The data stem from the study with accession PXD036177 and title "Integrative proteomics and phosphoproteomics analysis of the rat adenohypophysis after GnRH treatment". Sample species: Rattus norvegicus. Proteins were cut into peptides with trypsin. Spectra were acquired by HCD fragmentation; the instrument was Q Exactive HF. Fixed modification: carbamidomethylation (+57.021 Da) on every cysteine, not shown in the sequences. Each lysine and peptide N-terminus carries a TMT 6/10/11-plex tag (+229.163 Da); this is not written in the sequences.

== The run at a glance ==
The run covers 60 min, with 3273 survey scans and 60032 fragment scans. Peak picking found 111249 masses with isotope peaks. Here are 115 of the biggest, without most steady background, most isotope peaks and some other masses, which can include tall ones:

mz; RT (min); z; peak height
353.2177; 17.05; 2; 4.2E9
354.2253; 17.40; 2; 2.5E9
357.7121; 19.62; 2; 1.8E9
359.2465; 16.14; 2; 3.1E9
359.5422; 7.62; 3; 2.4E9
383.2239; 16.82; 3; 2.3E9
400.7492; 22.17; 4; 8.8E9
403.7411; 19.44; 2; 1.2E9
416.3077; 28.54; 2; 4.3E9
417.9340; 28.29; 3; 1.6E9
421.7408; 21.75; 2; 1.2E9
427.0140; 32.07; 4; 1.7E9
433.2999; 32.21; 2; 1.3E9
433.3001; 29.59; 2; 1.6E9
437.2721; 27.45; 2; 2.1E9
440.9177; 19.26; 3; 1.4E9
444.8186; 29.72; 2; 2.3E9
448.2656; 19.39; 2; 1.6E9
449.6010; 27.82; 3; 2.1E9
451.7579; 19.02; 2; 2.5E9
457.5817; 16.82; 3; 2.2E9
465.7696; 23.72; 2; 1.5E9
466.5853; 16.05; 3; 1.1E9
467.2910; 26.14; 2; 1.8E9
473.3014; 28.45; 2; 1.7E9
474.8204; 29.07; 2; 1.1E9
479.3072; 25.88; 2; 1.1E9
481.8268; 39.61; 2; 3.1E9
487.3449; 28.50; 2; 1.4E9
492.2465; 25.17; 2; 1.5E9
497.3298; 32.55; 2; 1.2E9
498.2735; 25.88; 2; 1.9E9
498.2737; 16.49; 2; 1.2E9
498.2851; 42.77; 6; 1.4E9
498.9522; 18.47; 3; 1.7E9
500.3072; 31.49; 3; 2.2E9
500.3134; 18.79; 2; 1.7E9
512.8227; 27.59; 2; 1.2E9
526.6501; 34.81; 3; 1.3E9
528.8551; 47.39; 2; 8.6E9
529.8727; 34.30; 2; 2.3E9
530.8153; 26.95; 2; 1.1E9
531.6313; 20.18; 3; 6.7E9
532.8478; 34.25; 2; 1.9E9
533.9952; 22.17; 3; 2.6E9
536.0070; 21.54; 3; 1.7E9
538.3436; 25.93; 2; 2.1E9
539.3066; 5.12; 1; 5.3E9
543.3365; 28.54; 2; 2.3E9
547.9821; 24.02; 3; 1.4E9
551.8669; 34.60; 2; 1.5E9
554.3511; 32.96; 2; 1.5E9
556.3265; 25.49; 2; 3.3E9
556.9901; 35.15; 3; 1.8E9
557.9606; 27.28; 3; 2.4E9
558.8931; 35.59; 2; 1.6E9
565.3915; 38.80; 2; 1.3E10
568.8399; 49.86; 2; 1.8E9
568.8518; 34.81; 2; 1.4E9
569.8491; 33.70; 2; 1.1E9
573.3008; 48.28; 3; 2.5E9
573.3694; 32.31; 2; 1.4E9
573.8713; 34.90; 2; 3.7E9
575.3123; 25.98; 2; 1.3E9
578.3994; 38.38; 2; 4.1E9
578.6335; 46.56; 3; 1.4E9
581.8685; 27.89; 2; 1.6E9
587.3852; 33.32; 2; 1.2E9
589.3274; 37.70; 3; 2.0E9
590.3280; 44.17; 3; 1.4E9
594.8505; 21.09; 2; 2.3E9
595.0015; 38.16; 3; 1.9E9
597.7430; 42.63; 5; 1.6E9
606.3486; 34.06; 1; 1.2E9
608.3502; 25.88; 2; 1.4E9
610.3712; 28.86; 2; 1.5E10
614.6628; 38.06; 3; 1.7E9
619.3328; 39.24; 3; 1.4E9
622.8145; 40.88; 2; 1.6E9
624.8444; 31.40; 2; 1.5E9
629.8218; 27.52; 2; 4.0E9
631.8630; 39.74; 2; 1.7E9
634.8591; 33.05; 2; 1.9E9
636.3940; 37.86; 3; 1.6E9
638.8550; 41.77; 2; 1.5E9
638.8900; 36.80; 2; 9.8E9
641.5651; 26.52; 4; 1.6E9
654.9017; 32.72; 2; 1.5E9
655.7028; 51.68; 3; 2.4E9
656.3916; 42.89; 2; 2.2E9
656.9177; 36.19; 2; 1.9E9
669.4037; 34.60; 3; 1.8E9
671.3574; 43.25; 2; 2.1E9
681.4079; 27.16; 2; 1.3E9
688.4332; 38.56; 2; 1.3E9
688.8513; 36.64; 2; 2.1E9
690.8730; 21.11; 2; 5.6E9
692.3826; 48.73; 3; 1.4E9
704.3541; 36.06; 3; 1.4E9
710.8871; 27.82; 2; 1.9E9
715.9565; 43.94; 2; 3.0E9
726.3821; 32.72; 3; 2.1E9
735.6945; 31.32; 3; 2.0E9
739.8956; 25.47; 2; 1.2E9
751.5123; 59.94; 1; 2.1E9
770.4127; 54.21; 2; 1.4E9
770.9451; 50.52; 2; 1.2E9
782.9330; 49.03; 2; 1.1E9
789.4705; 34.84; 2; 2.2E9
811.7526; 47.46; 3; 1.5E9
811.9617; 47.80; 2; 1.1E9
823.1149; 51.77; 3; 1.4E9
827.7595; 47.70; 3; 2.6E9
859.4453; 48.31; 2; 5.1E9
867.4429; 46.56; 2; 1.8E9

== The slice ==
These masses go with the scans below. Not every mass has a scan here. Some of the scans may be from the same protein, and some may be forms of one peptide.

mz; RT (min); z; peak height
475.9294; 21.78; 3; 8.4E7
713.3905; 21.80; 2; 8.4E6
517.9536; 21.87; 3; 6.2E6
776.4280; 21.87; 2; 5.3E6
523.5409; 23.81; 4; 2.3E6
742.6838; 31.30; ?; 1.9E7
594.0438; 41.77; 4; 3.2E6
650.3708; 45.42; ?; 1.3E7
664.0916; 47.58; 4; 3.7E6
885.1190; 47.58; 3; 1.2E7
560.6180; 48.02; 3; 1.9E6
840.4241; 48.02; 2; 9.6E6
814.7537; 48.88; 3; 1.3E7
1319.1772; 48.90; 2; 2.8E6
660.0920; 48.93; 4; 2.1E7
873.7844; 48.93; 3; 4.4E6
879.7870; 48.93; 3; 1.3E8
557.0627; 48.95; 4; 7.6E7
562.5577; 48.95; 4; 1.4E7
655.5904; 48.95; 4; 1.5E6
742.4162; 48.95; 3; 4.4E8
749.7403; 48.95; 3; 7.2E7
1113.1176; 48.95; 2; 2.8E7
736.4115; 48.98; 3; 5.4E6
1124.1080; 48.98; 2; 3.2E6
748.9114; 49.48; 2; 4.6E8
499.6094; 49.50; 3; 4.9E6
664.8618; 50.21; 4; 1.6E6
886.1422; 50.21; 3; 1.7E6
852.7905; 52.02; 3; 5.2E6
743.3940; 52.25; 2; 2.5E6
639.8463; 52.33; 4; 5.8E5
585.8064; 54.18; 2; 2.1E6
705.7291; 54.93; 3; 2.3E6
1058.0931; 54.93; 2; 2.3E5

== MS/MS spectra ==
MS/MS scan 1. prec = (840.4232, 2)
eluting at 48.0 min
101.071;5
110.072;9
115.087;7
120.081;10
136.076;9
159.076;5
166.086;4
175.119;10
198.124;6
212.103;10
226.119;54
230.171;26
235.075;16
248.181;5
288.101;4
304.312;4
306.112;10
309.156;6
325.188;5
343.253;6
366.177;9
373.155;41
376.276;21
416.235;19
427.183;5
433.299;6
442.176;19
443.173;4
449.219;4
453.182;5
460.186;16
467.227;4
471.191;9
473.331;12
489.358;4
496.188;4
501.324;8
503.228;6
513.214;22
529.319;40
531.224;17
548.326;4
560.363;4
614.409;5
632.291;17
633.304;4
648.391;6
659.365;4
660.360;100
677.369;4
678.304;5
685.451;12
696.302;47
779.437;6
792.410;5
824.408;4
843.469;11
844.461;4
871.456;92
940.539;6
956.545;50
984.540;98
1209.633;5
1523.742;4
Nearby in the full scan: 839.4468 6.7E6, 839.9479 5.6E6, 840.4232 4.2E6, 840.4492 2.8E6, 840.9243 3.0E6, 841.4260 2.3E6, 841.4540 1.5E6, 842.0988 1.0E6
What each peak is:
ion	m/z
imm. Q	101.071
imm. F	120.081
int. SA	159.076
y1	166.086
int. PQ-CO	198.124
int. PN	212.103
int. PQ	226.119
intact tag	230.171
int. M[Oxidation]S	235.075
int. M[Oxidation]SA-H2O	288.101
int. M[Oxidation]SA	306.112
int. PNI	325.188
int. PQM[Oxidation]	373.155
b2	416.235
y4-H2O	453.182
int. PQM[Oxidation]S	460.186
y4	471.191
a3	501.324
b3	529.319
int. PQM[Oxidation]SA	531.224
b4	660.360
y6	696.302
b6	871.456
a7	956.545
b7	984.540
Best match: GEIMPNIPQM[Oxidation]SAF
Match confidence: 0.99
Alternatives: none close
Protein: Maltose/maltodextrin-binding periplasmic protein (malE, P0AEX9, Escherichia coli)

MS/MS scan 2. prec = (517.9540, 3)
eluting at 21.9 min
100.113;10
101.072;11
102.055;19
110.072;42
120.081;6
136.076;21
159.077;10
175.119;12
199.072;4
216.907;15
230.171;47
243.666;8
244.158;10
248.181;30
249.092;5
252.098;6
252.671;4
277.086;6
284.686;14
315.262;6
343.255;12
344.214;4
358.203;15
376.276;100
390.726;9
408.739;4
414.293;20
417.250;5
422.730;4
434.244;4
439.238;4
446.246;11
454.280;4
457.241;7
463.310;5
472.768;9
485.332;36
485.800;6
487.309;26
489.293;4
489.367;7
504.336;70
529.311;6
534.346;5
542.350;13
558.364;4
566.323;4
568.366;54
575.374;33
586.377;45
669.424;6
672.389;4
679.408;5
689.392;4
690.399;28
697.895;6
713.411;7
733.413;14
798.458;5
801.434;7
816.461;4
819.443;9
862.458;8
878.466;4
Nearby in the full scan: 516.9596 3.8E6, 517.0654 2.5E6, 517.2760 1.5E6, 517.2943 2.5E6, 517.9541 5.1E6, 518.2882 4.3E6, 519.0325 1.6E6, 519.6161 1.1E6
What each peak is:
ion	m/z
imm. Q	101.072
imm. E	102.055
intact tag	230.171
y2-NH3^2	244.158
int. TM[Oxidation]	249.092
y2^2	252.671
int. M[Oxidation]E	277.086
a1	315.262
b1	343.255
y1	376.276
b2	414.293
b3	485.332
y2-NH3	487.309
y2	504.336
b4-H2O	568.366
y3	575.374
b4	586.377
y4-H2O	672.389
y4	690.399
b5	733.413
b6-CH4SO	798.458
y5-H2O	801.434
y5	819.443
b6	862.458
Best match: IAATM[Oxidation]EN[Deamidated]AQK
Match confidence: 0.99
Alternatives: none close
Protein: Maltose/maltodextrin-binding periplasmic protein (malE, P0AEX9, Escherichia coli)

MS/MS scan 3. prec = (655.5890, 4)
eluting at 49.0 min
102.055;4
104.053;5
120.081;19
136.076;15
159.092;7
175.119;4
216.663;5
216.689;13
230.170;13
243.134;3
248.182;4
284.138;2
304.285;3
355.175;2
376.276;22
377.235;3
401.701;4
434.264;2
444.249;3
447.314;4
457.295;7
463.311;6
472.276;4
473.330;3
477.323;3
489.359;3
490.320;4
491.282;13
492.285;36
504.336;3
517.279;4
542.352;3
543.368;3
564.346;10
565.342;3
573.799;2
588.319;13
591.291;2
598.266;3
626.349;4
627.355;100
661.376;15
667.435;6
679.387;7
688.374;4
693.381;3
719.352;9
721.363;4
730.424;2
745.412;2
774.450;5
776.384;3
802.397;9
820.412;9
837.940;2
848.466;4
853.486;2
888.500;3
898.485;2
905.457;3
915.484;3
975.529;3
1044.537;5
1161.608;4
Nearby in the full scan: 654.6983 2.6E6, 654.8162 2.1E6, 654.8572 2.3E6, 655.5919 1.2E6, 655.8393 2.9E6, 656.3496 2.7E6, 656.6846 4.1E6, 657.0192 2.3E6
What each peak is:
ion	m/z
imm. E	102.055
imm. M	104.053
imm. W	159.092
intact tag	230.170
int. PWA	355.175
y1	376.276
y2	463.311
b3	517.279
y3	564.346
b4	588.319
y4	661.376
b5	719.352
y5	774.450
b6-H2O	802.397
b6	820.412
y6	888.500
b7-H2O	915.484
y7	975.529
y8	1161.608
Best match: GETAMTINGPWAWSNID[Dehydrated]TSK
Match confidence: 0.75
Alternatives: GETAMTINGPWAWSNIDT[Dehydrated]SK (0.10)
The fragments leave the site open.
Protein: Maltose/maltodextrin-binding periplasmic protein (malE, P0AEX9, Escherichia coli)

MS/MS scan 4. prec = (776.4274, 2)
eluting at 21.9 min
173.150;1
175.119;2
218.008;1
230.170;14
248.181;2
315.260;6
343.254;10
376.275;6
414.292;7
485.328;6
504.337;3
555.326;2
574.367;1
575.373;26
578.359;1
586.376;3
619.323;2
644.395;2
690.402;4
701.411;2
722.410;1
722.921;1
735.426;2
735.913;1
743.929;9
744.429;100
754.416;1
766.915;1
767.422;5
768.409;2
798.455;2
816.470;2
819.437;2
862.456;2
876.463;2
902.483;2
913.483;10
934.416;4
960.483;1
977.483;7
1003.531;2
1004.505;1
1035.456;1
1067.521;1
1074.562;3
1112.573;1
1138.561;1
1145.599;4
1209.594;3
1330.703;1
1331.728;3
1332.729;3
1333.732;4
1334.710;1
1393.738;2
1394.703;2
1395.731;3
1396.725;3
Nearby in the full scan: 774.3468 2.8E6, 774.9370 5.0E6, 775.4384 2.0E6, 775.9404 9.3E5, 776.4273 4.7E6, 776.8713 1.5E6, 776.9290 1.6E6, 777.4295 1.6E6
The same neutral mass as scan 2, in a different charge state and at about the same time. Recurring here: that scan's b3, b4, b6, y1, y2, y3, y4 and y5.
What each peak is:
ion	m/z
intact tag	230.170
a1	315.260
b1	343.254
y1	376.275
b2	414.292
b3	485.328
y2	504.337
y3	575.373
b4	586.376
y4	690.402
precursor-CH4SO^2	744.429
precursor-H2O^2	767.422
b6-CH4SO	798.455
y5	819.437
b6	862.456
y6-CH4SO	902.483
b7-CH4SO	913.483
b7	977.483
y7-CH4SO	1003.531
y7	1067.521
y8-CH4SO	1074.562
b9-CH4SO	1112.573
y8	1138.561
y9-CH4SO	1145.599
y9	1209.594
Best match: IAATM[Oxidation]EN[Deamidated]AQK
Match confidence: 0.99
Alternatives: none close
Protein: Maltose/maltodextrin-binding periplasmic protein (malE, P0AEX9, Escherichia coli)

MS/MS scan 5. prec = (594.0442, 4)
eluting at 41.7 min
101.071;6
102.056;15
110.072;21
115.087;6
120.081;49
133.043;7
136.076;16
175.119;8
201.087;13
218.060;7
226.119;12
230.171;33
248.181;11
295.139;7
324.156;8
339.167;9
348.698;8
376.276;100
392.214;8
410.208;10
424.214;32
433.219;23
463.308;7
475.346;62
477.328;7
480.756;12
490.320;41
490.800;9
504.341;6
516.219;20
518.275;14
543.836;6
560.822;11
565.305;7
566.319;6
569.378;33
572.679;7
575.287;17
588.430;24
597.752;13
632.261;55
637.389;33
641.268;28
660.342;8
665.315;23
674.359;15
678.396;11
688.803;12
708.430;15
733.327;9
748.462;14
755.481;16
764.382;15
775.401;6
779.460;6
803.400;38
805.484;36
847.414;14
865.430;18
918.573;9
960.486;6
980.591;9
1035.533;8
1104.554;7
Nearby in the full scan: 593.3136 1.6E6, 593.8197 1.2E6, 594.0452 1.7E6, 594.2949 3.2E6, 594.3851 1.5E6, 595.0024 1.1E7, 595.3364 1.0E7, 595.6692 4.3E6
What each peak is:
ion	m/z
imm. E	102.056
imm. H	110.072
imm. F	120.081
imm. Y	136.076
intact tag	230.171
y1	376.276
y2	490.320
b7^2	516.219
b8^2	597.752
b9-H2O^2	632.261
y3	637.389
b9^2	641.268
b10-H2O^2	688.803
y4	708.430
b11^2	733.327
y5	779.460
Best match: HM[Oxidation]N[Deamidated]ADTDYSIAEAAFNK
Match confidence: 0.90
Alternatives: none close
Protein: Maltose/maltodextrin-binding periplasmic protein (malE, P0AEX9, Escherichia coli)

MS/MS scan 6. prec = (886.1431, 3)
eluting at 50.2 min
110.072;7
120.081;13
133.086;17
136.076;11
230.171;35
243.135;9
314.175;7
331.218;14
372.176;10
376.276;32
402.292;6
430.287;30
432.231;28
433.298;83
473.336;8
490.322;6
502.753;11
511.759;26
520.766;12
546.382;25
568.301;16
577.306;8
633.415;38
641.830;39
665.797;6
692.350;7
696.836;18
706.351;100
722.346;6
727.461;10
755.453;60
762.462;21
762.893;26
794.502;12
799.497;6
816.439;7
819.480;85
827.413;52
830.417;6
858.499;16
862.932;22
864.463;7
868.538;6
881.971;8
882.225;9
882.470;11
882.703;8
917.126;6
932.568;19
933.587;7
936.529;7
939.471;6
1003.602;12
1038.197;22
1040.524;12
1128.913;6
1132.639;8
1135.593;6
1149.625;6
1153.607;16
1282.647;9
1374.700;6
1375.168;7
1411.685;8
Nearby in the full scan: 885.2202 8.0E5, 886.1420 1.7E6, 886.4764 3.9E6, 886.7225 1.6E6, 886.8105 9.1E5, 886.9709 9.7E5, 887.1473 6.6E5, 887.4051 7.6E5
What each peak is:
ion	m/z
imm. H	110.072
intact tag	230.171
int. IE	243.135
int. LEA	314.175
int. IEE	372.176
y1	376.276
y2	433.298
b7-H2O^2	511.759
b7^2	520.766
y3	546.382
b8-H2O^2	568.301
b8^2	577.306
y4	633.415
b9^2	641.830
b10^2	706.351
y5	762.462
b11^2	762.893
y6	819.480
b12^2	827.413
b13^2	862.932
y7	932.568
b6	939.471
y8	1003.602
b7	1040.524
y9	1132.639
b8-H2O	1135.593
b8	1153.607
b9	1282.647
b10	1411.685
Best match: VHEENTTIEELEALGESLGK
Match confidence: 0.99
Alternatives: none close
Protein: Pre-mRNA-splicing factor 18 (Prpf18, Q9JKB8)

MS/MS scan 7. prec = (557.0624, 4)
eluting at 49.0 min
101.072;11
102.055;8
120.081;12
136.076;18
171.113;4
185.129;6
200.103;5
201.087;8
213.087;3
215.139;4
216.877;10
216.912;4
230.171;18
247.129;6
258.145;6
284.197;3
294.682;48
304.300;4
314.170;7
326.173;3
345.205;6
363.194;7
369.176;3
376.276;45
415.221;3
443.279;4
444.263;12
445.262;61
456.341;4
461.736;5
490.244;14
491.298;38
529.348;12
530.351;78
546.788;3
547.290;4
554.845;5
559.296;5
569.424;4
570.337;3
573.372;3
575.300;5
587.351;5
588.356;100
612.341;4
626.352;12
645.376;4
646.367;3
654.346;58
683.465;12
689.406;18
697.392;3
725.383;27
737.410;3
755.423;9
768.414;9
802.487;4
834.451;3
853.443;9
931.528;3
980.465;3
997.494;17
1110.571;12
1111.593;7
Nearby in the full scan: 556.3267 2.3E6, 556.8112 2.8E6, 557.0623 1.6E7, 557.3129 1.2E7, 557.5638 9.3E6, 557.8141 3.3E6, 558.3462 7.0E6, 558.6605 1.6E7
What each peak is:
ion	m/z
imm. Q	101.072
imm. E	102.055
imm. F	120.081
imm. Y	136.076
int. GL	171.113
int. LA	185.129
int. AQ	200.103
int. AE	201.087
int. PD	213.087
int. IT	215.139
intact tag	230.171
int. SGL	258.145
int. GLL	284.197
y3^2	294.682
int. LAE	314.170
y4^2	345.205
y1	376.276
int. AEIT	415.221
y2	491.298
y3	588.356
a4	626.352
b4	654.346
y4	689.406
a5	697.392
b5	725.383
y5	802.487
b6	853.443
y6	931.528
b8-NH3	980.465
b8	997.494
b9	1110.571
Best match: FGGYAQSGLLAEITPDK
Match confidence: 0.99
Alternatives: none close
Protein: Maltose/maltodextrin-binding periplasmic protein (malE, P0AEX9, Escherichia coli)

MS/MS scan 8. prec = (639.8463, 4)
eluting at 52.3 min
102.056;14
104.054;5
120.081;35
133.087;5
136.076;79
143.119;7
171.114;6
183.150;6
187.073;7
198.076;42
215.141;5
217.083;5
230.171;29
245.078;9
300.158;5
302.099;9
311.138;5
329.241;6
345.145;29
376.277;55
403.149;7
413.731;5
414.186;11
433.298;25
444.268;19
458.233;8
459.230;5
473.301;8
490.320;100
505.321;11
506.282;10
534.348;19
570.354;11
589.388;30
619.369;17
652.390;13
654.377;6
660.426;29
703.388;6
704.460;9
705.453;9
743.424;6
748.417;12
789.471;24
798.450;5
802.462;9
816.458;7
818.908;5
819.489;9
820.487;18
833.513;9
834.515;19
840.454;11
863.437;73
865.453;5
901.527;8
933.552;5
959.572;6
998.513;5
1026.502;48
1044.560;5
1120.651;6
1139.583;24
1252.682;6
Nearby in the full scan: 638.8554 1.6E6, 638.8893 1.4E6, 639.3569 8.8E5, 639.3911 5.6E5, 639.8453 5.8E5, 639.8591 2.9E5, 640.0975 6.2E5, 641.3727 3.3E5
What each peak is:
ion	m/z
imm. E	102.056
imm. F	120.081
imm. Y	136.076
int. GL-CO	143.119
int. GL	171.114
int. EG	187.073
int. LT	215.141
int. TD	217.083
intact tag	230.171
int. EN[Deamidated]	245.078
int. EGL	300.158
int. DEG	302.099
y1	376.277
int. TDEG	403.149
y2	490.320
b2	506.282
y3	589.388
b3	619.369
y4	660.426
b4	748.417
y5	789.471
b5	863.437
y7	959.572
a6	998.513
b6	1026.502
b7	1139.583
b8	1252.682
Best match: EFLEN[Deamidated]YLLTDEGLEAVNK
Match confidence: 0.99
Alternatives: none close
Protein: Maltose/maltodextrin-binding periplasmic protein (malE, P0AEX9, Escherichia coli)

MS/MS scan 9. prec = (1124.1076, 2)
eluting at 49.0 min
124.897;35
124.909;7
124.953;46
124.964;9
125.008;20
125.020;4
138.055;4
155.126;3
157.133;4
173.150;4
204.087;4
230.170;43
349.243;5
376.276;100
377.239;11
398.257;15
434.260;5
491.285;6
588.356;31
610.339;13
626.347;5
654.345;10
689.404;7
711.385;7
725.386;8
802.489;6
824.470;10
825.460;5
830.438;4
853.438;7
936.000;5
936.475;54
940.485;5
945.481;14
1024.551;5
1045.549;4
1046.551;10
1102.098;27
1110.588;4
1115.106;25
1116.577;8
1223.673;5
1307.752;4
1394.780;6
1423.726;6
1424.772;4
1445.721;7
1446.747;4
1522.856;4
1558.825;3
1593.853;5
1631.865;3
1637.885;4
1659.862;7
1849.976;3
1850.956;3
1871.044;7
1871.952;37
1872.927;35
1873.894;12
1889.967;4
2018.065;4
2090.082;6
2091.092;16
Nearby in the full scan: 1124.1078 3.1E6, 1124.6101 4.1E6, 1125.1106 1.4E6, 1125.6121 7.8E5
Compared with scan 7, the neutral mass is about 21.98 Da heavier. Shared peaks include scan 7's b4, b5, b6, b9, y1, y3, y4 and y5.
What each peak is:
ion	m/z
intact tag	230.170
a1	349.243
y1	376.276
b1	377.239
b2	434.260
b3	491.285
y3	588.356
b4	654.345
y4	689.404
b5	725.386
y5	802.489
b6	853.438
y16^2	936.000
y6-NH3	936.475
b7	940.485
y7	1024.551
b9	1110.588
precursor-H2O^2	1115.106
b10	1223.673
y10	1307.752
y11	1394.780
b12	1445.721
y12	1522.856
b13	1558.825
y13	1593.853
a14	1631.865
b14	1659.862
b16	1871.952
Best match: FGGYAQSGLLAEITPDK and a sodium ion in place of a proton (+21.982 Da), position not fixed by the fragments
Match confidence: 0.90
Alternatives: none close
Protein: Maltose/maltodextrin-binding periplasmic protein (malE, P0AEX9, Escherichia coli)

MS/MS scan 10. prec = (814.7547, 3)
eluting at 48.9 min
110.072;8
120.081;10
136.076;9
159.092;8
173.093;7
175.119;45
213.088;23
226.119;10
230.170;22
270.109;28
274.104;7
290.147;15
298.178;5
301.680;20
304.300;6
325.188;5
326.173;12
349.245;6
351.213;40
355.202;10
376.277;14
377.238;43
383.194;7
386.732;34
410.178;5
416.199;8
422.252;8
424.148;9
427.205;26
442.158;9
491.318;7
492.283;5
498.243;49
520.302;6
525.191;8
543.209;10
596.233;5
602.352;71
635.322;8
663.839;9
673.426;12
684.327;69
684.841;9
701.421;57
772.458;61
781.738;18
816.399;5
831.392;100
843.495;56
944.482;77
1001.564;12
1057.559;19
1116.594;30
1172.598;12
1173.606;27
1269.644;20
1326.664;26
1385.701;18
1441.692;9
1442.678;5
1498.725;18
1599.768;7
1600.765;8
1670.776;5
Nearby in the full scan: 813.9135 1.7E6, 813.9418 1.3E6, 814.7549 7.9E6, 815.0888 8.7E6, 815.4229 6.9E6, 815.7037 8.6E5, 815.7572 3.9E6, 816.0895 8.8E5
What each peak is:
ion	m/z
imm. H	110.072
imm. F	120.081
imm. W	159.092
int. AT	173.093
y1	175.119
int. PD	213.088
int. PQ	226.119
intact tag	230.170
int. DGP	270.109
int. TGD	274.104
y2	290.147
int. PQV	325.188
int. PDI	326.173
a1	349.245
b1	377.238
int. GPDI	383.194
y3-NH3	410.178
y6^2	416.199
y3	427.205
y4	498.243
b3	602.352
y10^2	635.322
y11^2	663.839
a4	673.426
y5	684.327
b4	701.421
b5	772.458
y6	831.392
b6	843.495
y7	944.482
b8	1001.564
y8	1057.559
b9	1116.594
y9	1172.598
b10	1173.606
y10	1269.644
y11	1326.664
b12	1385.701
y12	1441.692
y13	1498.725
y14	1599.768
y14 M+1	1600.765
Best match: FPQVAATGDGPDIIFWAHDR
Match confidence: 0.99
Alternatives: none close
Protein: Maltose/maltodextrin-binding periplasmic protein (malE, P0AEX9, Escherichia coli)

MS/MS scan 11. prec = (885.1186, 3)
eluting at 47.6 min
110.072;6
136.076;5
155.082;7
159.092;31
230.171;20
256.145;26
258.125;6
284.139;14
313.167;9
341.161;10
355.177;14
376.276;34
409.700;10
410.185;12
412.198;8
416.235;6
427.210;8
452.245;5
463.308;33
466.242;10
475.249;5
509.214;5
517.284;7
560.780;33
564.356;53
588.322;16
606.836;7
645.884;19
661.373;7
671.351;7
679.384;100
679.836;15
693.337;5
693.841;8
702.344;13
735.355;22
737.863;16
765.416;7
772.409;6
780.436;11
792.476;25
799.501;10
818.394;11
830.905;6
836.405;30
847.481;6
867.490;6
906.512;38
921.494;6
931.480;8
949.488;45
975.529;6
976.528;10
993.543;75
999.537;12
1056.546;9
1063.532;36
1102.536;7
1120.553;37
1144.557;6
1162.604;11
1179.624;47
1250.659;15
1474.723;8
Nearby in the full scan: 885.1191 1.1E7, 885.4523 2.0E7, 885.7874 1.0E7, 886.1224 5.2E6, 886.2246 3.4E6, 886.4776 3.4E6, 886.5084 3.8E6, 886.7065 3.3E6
What each peak is:
ion	m/z
int. GP	155.082
imm. W	159.092
intact tag	230.171
int. PW-CO	256.145
int. WA	258.125
int. PW	284.139
int. GPW	341.161
int. PWA	355.177
y1	376.276
int. GPWA	412.198
b2	416.235
y2	463.308
b3	517.284
y3	564.356
b4	588.322
y4-H2O	661.373
y4	679.384
b5	735.355
b6-CH4SO	772.409
y5	792.476
b6-H2O	818.394
b6	836.405
y6	906.512
a7	921.494
b7-H2O	931.480
b7	949.488
y7-H2O	975.529
y7	993.543
b8-CH4SO	999.537
b8	1063.532
b9-H2O	1102.536
b9	1120.553
y8-NH3	1162.604
y8	1179.624
y9	1250.659
b12	1474.723
Best match: GETAM[Oxidation]TINGPWAWSNIDTSK
Match confidence: 0.99
Alternatives: none close
Protein: Maltose/maltodextrin-binding periplasmic protein (malE, P0AEX9, Escherichia coli)

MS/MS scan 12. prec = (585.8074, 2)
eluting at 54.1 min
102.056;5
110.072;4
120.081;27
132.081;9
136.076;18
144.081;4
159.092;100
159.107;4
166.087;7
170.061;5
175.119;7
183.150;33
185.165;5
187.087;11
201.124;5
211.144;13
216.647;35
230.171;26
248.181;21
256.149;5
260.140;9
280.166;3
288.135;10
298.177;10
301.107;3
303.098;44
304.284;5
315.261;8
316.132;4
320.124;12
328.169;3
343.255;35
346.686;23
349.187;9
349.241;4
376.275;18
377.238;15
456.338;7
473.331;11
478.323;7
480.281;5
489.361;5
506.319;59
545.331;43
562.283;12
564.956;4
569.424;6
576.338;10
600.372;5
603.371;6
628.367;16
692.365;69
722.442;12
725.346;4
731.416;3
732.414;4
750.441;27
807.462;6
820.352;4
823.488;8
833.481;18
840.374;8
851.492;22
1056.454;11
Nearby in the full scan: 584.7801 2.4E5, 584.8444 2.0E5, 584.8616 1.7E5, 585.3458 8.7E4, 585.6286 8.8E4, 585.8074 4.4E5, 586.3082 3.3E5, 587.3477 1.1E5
What each peak is:
ion	m/z
imm. F	120.081
imm. Y	136.076
imm. W	159.092
intact tag	230.171
a1	315.261
y2	320.124
b1	343.255
a2	478.323
b2	506.319
b3	603.371
a4	722.442
b4	750.441
a5	823.488
b5-H2O	833.481
b5	851.492
Best match: LYPFTWD
Match confidence: 0.95
Alternatives: none close
Protein: Maltose/maltodextrin-binding periplasmic protein (malE, P0AEX9, Escherichia coli)

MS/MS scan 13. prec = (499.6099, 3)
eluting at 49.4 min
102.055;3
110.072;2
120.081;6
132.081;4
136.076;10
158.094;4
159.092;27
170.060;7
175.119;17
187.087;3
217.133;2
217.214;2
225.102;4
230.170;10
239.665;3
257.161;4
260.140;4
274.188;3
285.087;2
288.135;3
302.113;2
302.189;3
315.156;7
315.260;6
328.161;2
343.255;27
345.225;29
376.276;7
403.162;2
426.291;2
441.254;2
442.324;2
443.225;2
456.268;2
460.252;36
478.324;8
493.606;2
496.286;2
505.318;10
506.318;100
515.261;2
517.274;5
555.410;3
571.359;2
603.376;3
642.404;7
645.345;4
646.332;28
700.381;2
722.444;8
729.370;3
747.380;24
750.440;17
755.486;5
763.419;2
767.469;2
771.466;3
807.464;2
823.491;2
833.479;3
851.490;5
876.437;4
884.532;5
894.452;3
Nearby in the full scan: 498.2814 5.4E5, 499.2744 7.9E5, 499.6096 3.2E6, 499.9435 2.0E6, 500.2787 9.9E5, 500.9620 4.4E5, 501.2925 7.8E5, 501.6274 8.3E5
Relative to scan 12, the neutral mass is about 326.21 Da heavier. Shared peaks include scan 12's b1, b2, b3, b4 and b5. Shifted by that mass: that scan's y2 to 646.332 (y5 here).
What each peak is:
ion	m/z
imm. F	120.081
imm. Y	136.076
y1-NH3	158.094
imm. W	159.092
y1	175.119
intact tag	230.170
y2-NH3	257.161
int. TW-CO	260.140
y2	274.188
int. TW	288.135
int. WD	302.113
y5-NH3^2	315.156
a1	315.260
b1	343.255
y3	345.225
int. TWD	403.162
y4-NH3	443.225
y4	460.252
a2	478.324
precursor-H2O^3	493.606
b2	506.318
b3	603.376
y5	646.332
a4	722.444
y6-H2O	729.370
y6	747.380
b4	750.440
a5	823.491
b5-H2O	833.479
b5	851.490
y7-H2O	876.437
y7	894.452
Best match: LYPFTWDAVR
Match confidence: 0.99
Alternatives: none close
Protein: Maltose/maltodextrin-binding periplasmic protein (malE, P0AEX9, Escherichia coli)

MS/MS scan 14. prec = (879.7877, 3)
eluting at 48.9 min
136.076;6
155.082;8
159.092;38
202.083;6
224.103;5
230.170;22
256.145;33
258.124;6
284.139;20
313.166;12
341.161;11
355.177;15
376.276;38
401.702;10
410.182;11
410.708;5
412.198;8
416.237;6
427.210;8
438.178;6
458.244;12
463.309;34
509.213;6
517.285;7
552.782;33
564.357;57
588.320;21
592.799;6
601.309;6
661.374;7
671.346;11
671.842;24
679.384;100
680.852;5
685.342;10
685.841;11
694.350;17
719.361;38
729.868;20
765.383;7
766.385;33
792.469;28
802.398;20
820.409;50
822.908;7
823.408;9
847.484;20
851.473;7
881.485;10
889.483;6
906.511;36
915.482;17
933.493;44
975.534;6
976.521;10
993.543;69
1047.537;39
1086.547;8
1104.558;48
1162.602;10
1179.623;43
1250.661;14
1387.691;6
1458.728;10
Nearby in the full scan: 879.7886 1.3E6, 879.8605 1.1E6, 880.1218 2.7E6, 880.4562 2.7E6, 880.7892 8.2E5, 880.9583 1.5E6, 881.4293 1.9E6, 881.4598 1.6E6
Relative to scan 11, the neutral mass is about 15.99 Da lighter. The peaks in common include scan 11's y2, y3, y4, y5, y6, y7, y8 and y9. Moved by the same mass: scan 11's b5 to 719.361, b6 to 820.409, b7 to 933.493, b8 to 1047.537, b9 to 1104.558.
What each peak is:
ion	m/z
int. GP	155.082
imm. W	159.092
int. SN	202.083
intact tag	230.170
int. PW-CO	256.145
int. WA	258.124
int. PW	284.139
int. GPW	341.161
int. PWA	355.177
y1	376.276
int. GPWA	412.198
b2	416.237
y2	463.309
b3	517.285
y3	564.357
b4	588.320
y4-H2O	661.374
y4	679.384
b5	719.361
y5	792.469
b6-H2O	802.398
b6	820.409
y6-NH3	889.483
y6	906.511
b7-H2O	915.482
b7	933.493
y7-H2O	975.534
y7-NH3	976.521
y7	993.543
b8	1047.537
b9-H2O	1086.547
b9	1104.558
y8-NH3	1162.602
y8	1179.623
y9	1250.661
b11	1387.691
b12	1458.728
Best match: GETAMTINGPWAWSNIDTSK
Match confidence: 0.99
Alternatives: none close
Protein: Maltose/maltodextrin-binding periplasmic protein (malE, P0AEX9, Escherichia coli)

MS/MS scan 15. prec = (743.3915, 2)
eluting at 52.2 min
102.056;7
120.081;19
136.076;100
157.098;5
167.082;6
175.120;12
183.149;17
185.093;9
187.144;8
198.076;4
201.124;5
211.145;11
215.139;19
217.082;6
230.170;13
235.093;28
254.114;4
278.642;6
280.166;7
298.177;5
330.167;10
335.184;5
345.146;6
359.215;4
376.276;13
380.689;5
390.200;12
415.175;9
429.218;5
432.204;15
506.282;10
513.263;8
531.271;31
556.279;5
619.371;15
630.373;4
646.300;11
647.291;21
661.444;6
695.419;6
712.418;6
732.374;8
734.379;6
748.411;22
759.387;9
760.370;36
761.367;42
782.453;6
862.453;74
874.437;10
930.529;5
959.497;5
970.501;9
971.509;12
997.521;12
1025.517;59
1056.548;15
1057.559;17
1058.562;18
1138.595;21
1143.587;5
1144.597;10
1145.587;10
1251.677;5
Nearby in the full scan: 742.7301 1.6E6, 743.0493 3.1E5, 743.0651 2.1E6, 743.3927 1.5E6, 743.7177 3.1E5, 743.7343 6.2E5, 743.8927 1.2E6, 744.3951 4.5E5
Compared with scan 8, the neutral mass is about 1070.59 Da lighter. The peaks in common include scan 8's b2, b3 and b4.
What each peak is:
ion	m/z
imm. E	102.056
imm. F	120.081
imm. Y	136.076
int. LT-CO	187.144
int. LT	215.139
y2-H2O	217.082
intact tag	230.170
y2	235.093
y3-H2O	330.167
b1	359.215
int. FLE	390.200
b2	506.282
b3	619.371
precursor-H2O^2	734.379
b4	748.411
b5	862.453
a6	997.521
b6	1025.517
b7	1138.595
b8	1251.677
Best match: EFLENYLLTD
Match confidence: 0.99
Alternatives: none close
Protein: Maltose/maltodextrin-binding periplasmic protein (malE, P0AEX9, Escherichia coli)

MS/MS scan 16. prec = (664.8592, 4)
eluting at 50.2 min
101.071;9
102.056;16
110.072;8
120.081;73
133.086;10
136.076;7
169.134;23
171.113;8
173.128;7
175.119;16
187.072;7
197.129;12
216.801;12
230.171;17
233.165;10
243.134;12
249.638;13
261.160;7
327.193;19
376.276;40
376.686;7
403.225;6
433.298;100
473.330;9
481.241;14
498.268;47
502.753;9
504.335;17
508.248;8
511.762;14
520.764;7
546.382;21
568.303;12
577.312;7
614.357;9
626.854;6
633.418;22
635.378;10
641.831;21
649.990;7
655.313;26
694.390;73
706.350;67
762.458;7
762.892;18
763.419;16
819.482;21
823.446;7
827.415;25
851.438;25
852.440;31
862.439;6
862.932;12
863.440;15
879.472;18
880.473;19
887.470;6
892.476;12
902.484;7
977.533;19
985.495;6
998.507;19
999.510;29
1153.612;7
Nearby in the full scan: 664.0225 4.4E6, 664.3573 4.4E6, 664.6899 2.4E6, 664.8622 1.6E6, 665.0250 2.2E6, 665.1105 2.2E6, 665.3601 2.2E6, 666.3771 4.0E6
Same neutral mass as scan 6, at another charge and at about the same time. Shared peaks include scan 6's b12^2, b13^2, y1, y2, y3, y4, y5 and y6.
What each peak is:
ion	m/z
imm. E	102.056
imm. H	110.072
intact tag	230.171
y1	376.276
y2	433.298
b7-H2O^2	511.762
b7^2	520.764
y3	546.382
b8-H2O^2	568.303
b8^2	577.312
y10-H2O^2	614.357
y4	633.418
b9^2	641.831
b10^2	706.350
y5	762.458
b11^2	762.892
y6	819.482
b12^2	827.415
b13^2	862.932
b13^2 M+1	863.440
b8	1153.612
Best match: VHEENTTIEELEALGESLGK
Match confidence: 0.99
Alternatives: none close
Protein: Pre-mRNA-splicing factor 18 (Prpf18, Q9JKB8)
Probable second peptide in the scan: MM[Oxidation]FPVFLGQPVPPER (3+, m/z 664.02): y1 175.119, y4 498.268, b2 508.248, b3 655.313, y6 694.390, b5 851.438, y8 879.472, b6 998.507

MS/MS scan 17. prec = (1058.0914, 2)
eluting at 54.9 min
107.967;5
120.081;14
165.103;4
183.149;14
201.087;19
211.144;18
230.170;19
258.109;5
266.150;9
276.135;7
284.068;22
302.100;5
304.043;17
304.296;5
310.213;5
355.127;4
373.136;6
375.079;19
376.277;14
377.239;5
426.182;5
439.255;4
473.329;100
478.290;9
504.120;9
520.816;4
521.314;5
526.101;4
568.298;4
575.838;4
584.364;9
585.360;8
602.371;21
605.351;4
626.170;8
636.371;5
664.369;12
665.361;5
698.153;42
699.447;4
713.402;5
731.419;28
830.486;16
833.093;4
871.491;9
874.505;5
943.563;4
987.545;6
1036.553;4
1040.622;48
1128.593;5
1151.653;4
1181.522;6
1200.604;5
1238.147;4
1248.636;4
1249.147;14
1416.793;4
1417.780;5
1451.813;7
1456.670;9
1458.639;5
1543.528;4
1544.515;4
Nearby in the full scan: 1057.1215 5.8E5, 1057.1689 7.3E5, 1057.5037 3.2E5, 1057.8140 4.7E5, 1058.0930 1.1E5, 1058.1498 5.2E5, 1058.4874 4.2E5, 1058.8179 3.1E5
What each peak is:
ion	m/z
imm. F	120.081
intact tag	230.170
y1	376.277
b1	377.239
b2	478.290
a3	636.371
b3	664.369
y6	871.491
b5	874.505
b7-H2O	1040.622
y9	1128.593
y12	1451.813
Best match: FTWPLIAADGGYAFK
Match confidence: 0.99
Alternatives: none close
Protein: Maltose/maltodextrin-binding periplasmic protein (malE, P0AEX9, Escherichia coli)

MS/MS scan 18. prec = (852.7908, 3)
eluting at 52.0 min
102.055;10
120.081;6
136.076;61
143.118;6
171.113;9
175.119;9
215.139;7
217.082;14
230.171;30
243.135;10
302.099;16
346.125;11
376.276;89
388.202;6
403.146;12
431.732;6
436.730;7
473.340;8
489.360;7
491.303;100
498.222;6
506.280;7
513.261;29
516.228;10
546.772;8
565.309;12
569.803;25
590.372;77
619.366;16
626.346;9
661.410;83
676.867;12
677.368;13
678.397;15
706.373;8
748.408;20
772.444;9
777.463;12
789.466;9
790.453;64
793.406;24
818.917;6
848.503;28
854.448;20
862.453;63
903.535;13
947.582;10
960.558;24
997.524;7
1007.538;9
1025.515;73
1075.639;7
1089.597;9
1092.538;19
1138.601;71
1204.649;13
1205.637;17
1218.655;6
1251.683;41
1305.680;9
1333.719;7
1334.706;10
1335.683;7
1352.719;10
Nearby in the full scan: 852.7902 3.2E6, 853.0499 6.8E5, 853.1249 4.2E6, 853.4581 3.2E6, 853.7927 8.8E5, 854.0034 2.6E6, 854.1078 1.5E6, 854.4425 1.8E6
The same neutral mass as scan 8, at another charge and at about the same time. A modification may sit on another residue here, which would move the fragments between the two sites. Recurring here: scan 8's b2, b3, b4 and y1.
What each peak is:
ion	m/z
imm. E	102.055
imm. F	120.081
imm. Y	136.076
int. GL-CO	143.118
int. GL	171.113
int. LT	215.139
int. TD	217.082
intact tag	230.171
int. LE	243.135
int. DEG	302.099
int. TDE	346.125
y1	376.276
int. TDEG	403.146
y2	491.303
b2	506.280
y3	590.372
b3	619.366
y4	661.410
b4	748.408
y5-H2O	772.444
y5	790.453
b5	862.453
y6	903.535
y7	960.558
a6	997.524
b6	1025.515
y8	1089.597
b7	1138.601
b8	1251.683
y10	1305.680
Best match: EFLENYLLTDEGLEAVN[Deamidated]K
Match confidence: 0.99
Alternatives: none close
Protein: Maltose/maltodextrin-binding periplasmic protein (malE, P0AEX9, Escherichia coli)

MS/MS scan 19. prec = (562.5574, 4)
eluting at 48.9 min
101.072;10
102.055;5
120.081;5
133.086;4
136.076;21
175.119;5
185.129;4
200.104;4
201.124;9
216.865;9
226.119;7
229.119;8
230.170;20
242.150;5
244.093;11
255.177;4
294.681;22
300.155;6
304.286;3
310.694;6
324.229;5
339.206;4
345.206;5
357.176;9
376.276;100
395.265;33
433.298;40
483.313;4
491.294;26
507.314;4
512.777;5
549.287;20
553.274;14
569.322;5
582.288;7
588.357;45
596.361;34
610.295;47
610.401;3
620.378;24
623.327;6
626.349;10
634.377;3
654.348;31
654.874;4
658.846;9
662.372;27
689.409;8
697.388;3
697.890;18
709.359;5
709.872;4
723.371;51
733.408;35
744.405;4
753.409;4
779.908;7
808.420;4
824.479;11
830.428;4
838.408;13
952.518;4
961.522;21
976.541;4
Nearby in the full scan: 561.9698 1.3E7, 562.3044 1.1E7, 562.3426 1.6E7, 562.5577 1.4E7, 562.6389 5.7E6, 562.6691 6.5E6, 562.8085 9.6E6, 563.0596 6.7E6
Same neutral mass as scan 9, at another charge and at about the same time. The peaks in common include that scan's b4, y1, y3 and y4.
What each peak is:
ion	m/z
imm. Q	101.072
imm. F	120.081
imm. Y	136.076
intact tag	230.170
y3^2	294.681
y4^2	345.206
y1	376.276
y7^2	512.777
y8^2	569.322
y3	588.357
a4	626.349
b4	654.348
y4	689.409
y11^2	697.890
y12-NH3^2	753.409
Best match: FGGYAQSGLLAEITPDK, carrying a sodium ion in place of a proton (+21.982 Da) at an undetermined site
Match confidence: 0.90
Alternatives: none close
Protein: Maltose/maltodextrin-binding periplasmic protein (malE, P0AEX9, Escherichia coli)

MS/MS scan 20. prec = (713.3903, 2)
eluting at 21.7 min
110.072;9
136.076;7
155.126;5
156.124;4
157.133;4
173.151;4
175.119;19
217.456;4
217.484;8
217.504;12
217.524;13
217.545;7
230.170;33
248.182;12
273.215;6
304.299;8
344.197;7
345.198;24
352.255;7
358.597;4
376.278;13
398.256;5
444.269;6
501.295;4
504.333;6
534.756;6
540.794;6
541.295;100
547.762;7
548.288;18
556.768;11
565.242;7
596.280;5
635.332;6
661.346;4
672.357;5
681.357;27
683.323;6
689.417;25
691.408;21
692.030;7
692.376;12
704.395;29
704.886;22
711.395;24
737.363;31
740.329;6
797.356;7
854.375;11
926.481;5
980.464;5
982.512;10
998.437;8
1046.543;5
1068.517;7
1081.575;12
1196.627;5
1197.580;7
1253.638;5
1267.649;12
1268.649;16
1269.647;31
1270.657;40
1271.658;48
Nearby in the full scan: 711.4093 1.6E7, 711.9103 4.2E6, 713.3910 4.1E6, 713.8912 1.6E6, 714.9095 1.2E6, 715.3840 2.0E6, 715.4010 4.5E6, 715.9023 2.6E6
What each peak is:
ion	m/z
intact tag	230.170
b1	345.198
y1	376.278
b2	444.269
b3	501.295
y3	504.333
y9^2	541.295
y5	689.417
precursor-H2O^2	704.395
precursor-NH3^2	704.886
b5	737.363
y8	982.512
y9	1081.575
Best match: DVGVDNAGAK with a sodium ion in place of a proton (+21.982 Da); the site is not settled
Match confidence: 0.90
Alternatives: none close
Protein: Maltose/maltodextrin-binding periplasmic protein (malE, P0AEX9, Escherichia coli)

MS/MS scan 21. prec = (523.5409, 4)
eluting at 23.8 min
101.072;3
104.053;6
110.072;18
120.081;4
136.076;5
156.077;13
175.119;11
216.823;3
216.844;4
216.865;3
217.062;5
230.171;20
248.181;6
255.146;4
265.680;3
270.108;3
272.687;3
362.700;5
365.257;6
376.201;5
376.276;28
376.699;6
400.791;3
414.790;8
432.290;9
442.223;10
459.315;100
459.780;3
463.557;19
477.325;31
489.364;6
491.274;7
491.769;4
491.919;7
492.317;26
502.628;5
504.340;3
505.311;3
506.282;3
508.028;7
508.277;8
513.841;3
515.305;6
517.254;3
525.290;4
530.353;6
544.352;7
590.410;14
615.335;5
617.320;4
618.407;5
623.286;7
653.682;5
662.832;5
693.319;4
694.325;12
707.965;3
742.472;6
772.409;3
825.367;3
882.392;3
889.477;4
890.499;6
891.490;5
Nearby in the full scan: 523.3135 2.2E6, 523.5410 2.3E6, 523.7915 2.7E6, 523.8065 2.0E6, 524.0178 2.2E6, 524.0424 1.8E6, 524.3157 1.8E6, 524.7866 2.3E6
What each peak is:
ion	m/z
imm. M	104.053
imm. H	110.072
intact tag	230.171
b6^3	376.201
y1	376.276
y2-H2O	459.315
b8^3	463.557
y2	477.325
b5^2	506.282
b3	517.254
y3	590.410
Best match: GDDHKDM[Oxidation]DIITK
Match confidence: 0.99
Alternatives: none close
Protein: Pre-mRNA-splicing factor 18 (Prpf18, Q9JKB8)

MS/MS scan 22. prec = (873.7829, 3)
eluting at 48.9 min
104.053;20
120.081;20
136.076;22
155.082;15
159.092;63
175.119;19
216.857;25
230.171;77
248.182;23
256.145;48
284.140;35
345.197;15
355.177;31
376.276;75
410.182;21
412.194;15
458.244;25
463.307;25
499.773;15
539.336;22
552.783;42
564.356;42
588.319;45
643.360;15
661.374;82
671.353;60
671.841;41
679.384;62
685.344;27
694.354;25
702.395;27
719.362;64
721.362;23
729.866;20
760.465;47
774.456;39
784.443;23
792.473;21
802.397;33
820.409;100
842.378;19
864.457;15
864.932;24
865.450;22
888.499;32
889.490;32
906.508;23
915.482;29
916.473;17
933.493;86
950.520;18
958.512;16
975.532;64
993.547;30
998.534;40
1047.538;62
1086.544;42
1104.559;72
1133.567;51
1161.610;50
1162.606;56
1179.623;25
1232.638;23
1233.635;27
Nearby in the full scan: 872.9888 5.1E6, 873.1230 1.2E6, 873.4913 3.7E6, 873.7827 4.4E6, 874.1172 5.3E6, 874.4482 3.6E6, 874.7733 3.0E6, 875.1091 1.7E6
What each peak is: none
Best match: no peptide assigned

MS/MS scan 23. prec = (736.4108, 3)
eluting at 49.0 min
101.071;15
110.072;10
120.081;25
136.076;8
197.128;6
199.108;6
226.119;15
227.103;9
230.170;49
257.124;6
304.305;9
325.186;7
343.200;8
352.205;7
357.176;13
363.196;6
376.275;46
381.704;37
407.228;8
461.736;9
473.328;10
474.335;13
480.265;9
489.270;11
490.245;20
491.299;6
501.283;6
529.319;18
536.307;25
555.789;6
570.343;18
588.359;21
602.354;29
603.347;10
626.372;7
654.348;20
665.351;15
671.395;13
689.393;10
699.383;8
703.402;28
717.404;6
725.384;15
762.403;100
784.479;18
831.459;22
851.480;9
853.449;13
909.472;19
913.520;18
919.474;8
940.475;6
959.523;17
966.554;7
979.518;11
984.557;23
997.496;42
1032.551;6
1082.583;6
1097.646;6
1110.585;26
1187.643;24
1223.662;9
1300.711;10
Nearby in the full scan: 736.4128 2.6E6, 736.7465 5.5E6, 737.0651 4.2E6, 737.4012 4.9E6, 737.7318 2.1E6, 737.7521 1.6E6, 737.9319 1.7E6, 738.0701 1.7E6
Relative to scan 7, the neutral mass is about 18.01 Da lighter. Recurring here: scan 7's b4, b5, b6, b8, b9, y1, y2 and y3. Shifted by that mass: that scan's y4 to 671.395, y5 to 784.479, y6 to 913.520.
What each peak is:
ion	m/z
imm. Q	101.071
imm. F	120.081
imm. Y	136.076
intact tag	230.170
y1	376.275
y2	491.299
y3-H2O	570.343
y3	588.359
b4	654.348
y4	671.395
b5	725.384
y5	784.479
b6	853.449
y6	913.520
b7	940.475
y7-H2O	966.554
y7	984.557
b8	997.496
a9	1082.583
y8	1097.646
b9	1110.585
b10	1223.662
Best match: FGGYAQSGLLAEIT[Dehydrated]PDK
Match confidence: 0.85
Alternatives: none close
Protein: Maltose/maltodextrin-binding periplasmic protein (malE, P0AEX9, Escherichia coli)

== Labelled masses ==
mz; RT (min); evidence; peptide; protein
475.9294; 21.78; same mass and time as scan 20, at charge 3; DVGVDNAGAK plus a sodium ion in place of a proton (+21.982 Da), site not determined; malE
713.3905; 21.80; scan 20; DVGVDNAGAK with a sodium ion in place of a proton (+21.982 Da); the site is not settled; malE
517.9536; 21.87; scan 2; IAATM[Oxidation]EN[Deamidated]AQK; malE
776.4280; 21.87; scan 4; IAATM[Oxidation]EN[Deamidated]AQK; malE
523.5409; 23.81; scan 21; GDDHKDM[Oxidation]DIITK; Prpf18
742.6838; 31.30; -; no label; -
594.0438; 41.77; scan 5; HM[Oxidation]N[Deamidated]ADTDYSIAEAAFNK; malE
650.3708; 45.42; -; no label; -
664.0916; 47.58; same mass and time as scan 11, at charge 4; GETAM[Oxidation]TINGPWAWSNIDTSK; malE
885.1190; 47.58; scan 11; GETAM[Oxidation]TINGPWAWSNIDTSK; malE
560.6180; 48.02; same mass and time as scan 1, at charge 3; GEIMPNIPQM[Oxidation]SAF; malE
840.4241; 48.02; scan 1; GEIMPNIPQM[Oxidation]SAF; malE
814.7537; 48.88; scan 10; FPQVAATGDGPDIIFWAHDR; malE
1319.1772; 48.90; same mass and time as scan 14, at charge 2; GETAMTINGPWAWSNIDTSK; malE
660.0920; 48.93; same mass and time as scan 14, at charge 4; GETAMTINGPWAWSNIDTSK; malE
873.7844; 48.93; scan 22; no label; -
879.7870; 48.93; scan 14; GETAMTINGPWAWSNIDTSK; malE
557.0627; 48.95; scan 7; FGGYAQSGLLAEITPDK; malE
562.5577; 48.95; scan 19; FGGYAQSGLLAEITPDK with a sodium ion in place of a proton (+21.982 Da); the site is not settled; malE
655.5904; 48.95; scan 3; GETAMTINGPWAWSNID[Dehydrated]TSK (site uncertain); malE
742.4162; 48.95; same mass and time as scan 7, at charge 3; FGGYAQSGLLAEITPDK; malE
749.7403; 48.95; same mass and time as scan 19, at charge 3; FGGYAQSGLLAEITPDK, carrying a sodium ion in place of a proton (+21.982 Da) at an undetermined site; malE
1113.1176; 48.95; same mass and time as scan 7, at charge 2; FGGYAQSGLLAEITPDK; malE
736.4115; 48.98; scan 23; FGGYAQSGLLAEIT[Dehydrated]PDK; malE
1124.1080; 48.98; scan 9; FGGYAQSGLLAEITPDK plus a sodium ion in place of a proton (+21.982 Da), site not determined; malE
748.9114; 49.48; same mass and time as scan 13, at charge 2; LYPFTWDAVR; malE
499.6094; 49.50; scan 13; LYPFTWDAVR; malE
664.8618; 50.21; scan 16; VHEENTTIEELEALGESLGK; Prpf18
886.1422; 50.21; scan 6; VHEENTTIEELEALGESLGK; Prpf18
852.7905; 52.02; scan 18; EFLENYLLTDEGLEAVN[Deamidated]K; malE
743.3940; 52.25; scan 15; EFLENYLLTD; malE
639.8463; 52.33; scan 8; EFLEN[Deamidated]YLLTDEGLEAVNK; malE
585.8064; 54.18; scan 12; LYPFTWD; malE
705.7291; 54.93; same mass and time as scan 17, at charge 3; FTWPLIAADGGYAFK; malE
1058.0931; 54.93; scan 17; FTWPLIAADGGYAFK; malE

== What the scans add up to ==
- Scans 1, 2, 3, 4, 5, 7, 8, 9, 10, 11, 12, 13, 14, 15, 17, 18, 19, 20 and 23: 12 peptides of Maltose/maltodextrin-binding periplasmic protein (malE, P0AEX9, Escherichia coli). These scans cover residues 73-109, 115-124, 182-196, 206-215, 229-265, 304-321 and 343-365 of its 396 residues.
- Scans 6, 16 and 21: 2 peptides of Pre-mRNA-splicing factor 18 (Prpf18, Q9JKB8). These scans cover residues 159-190 of its 342 residues.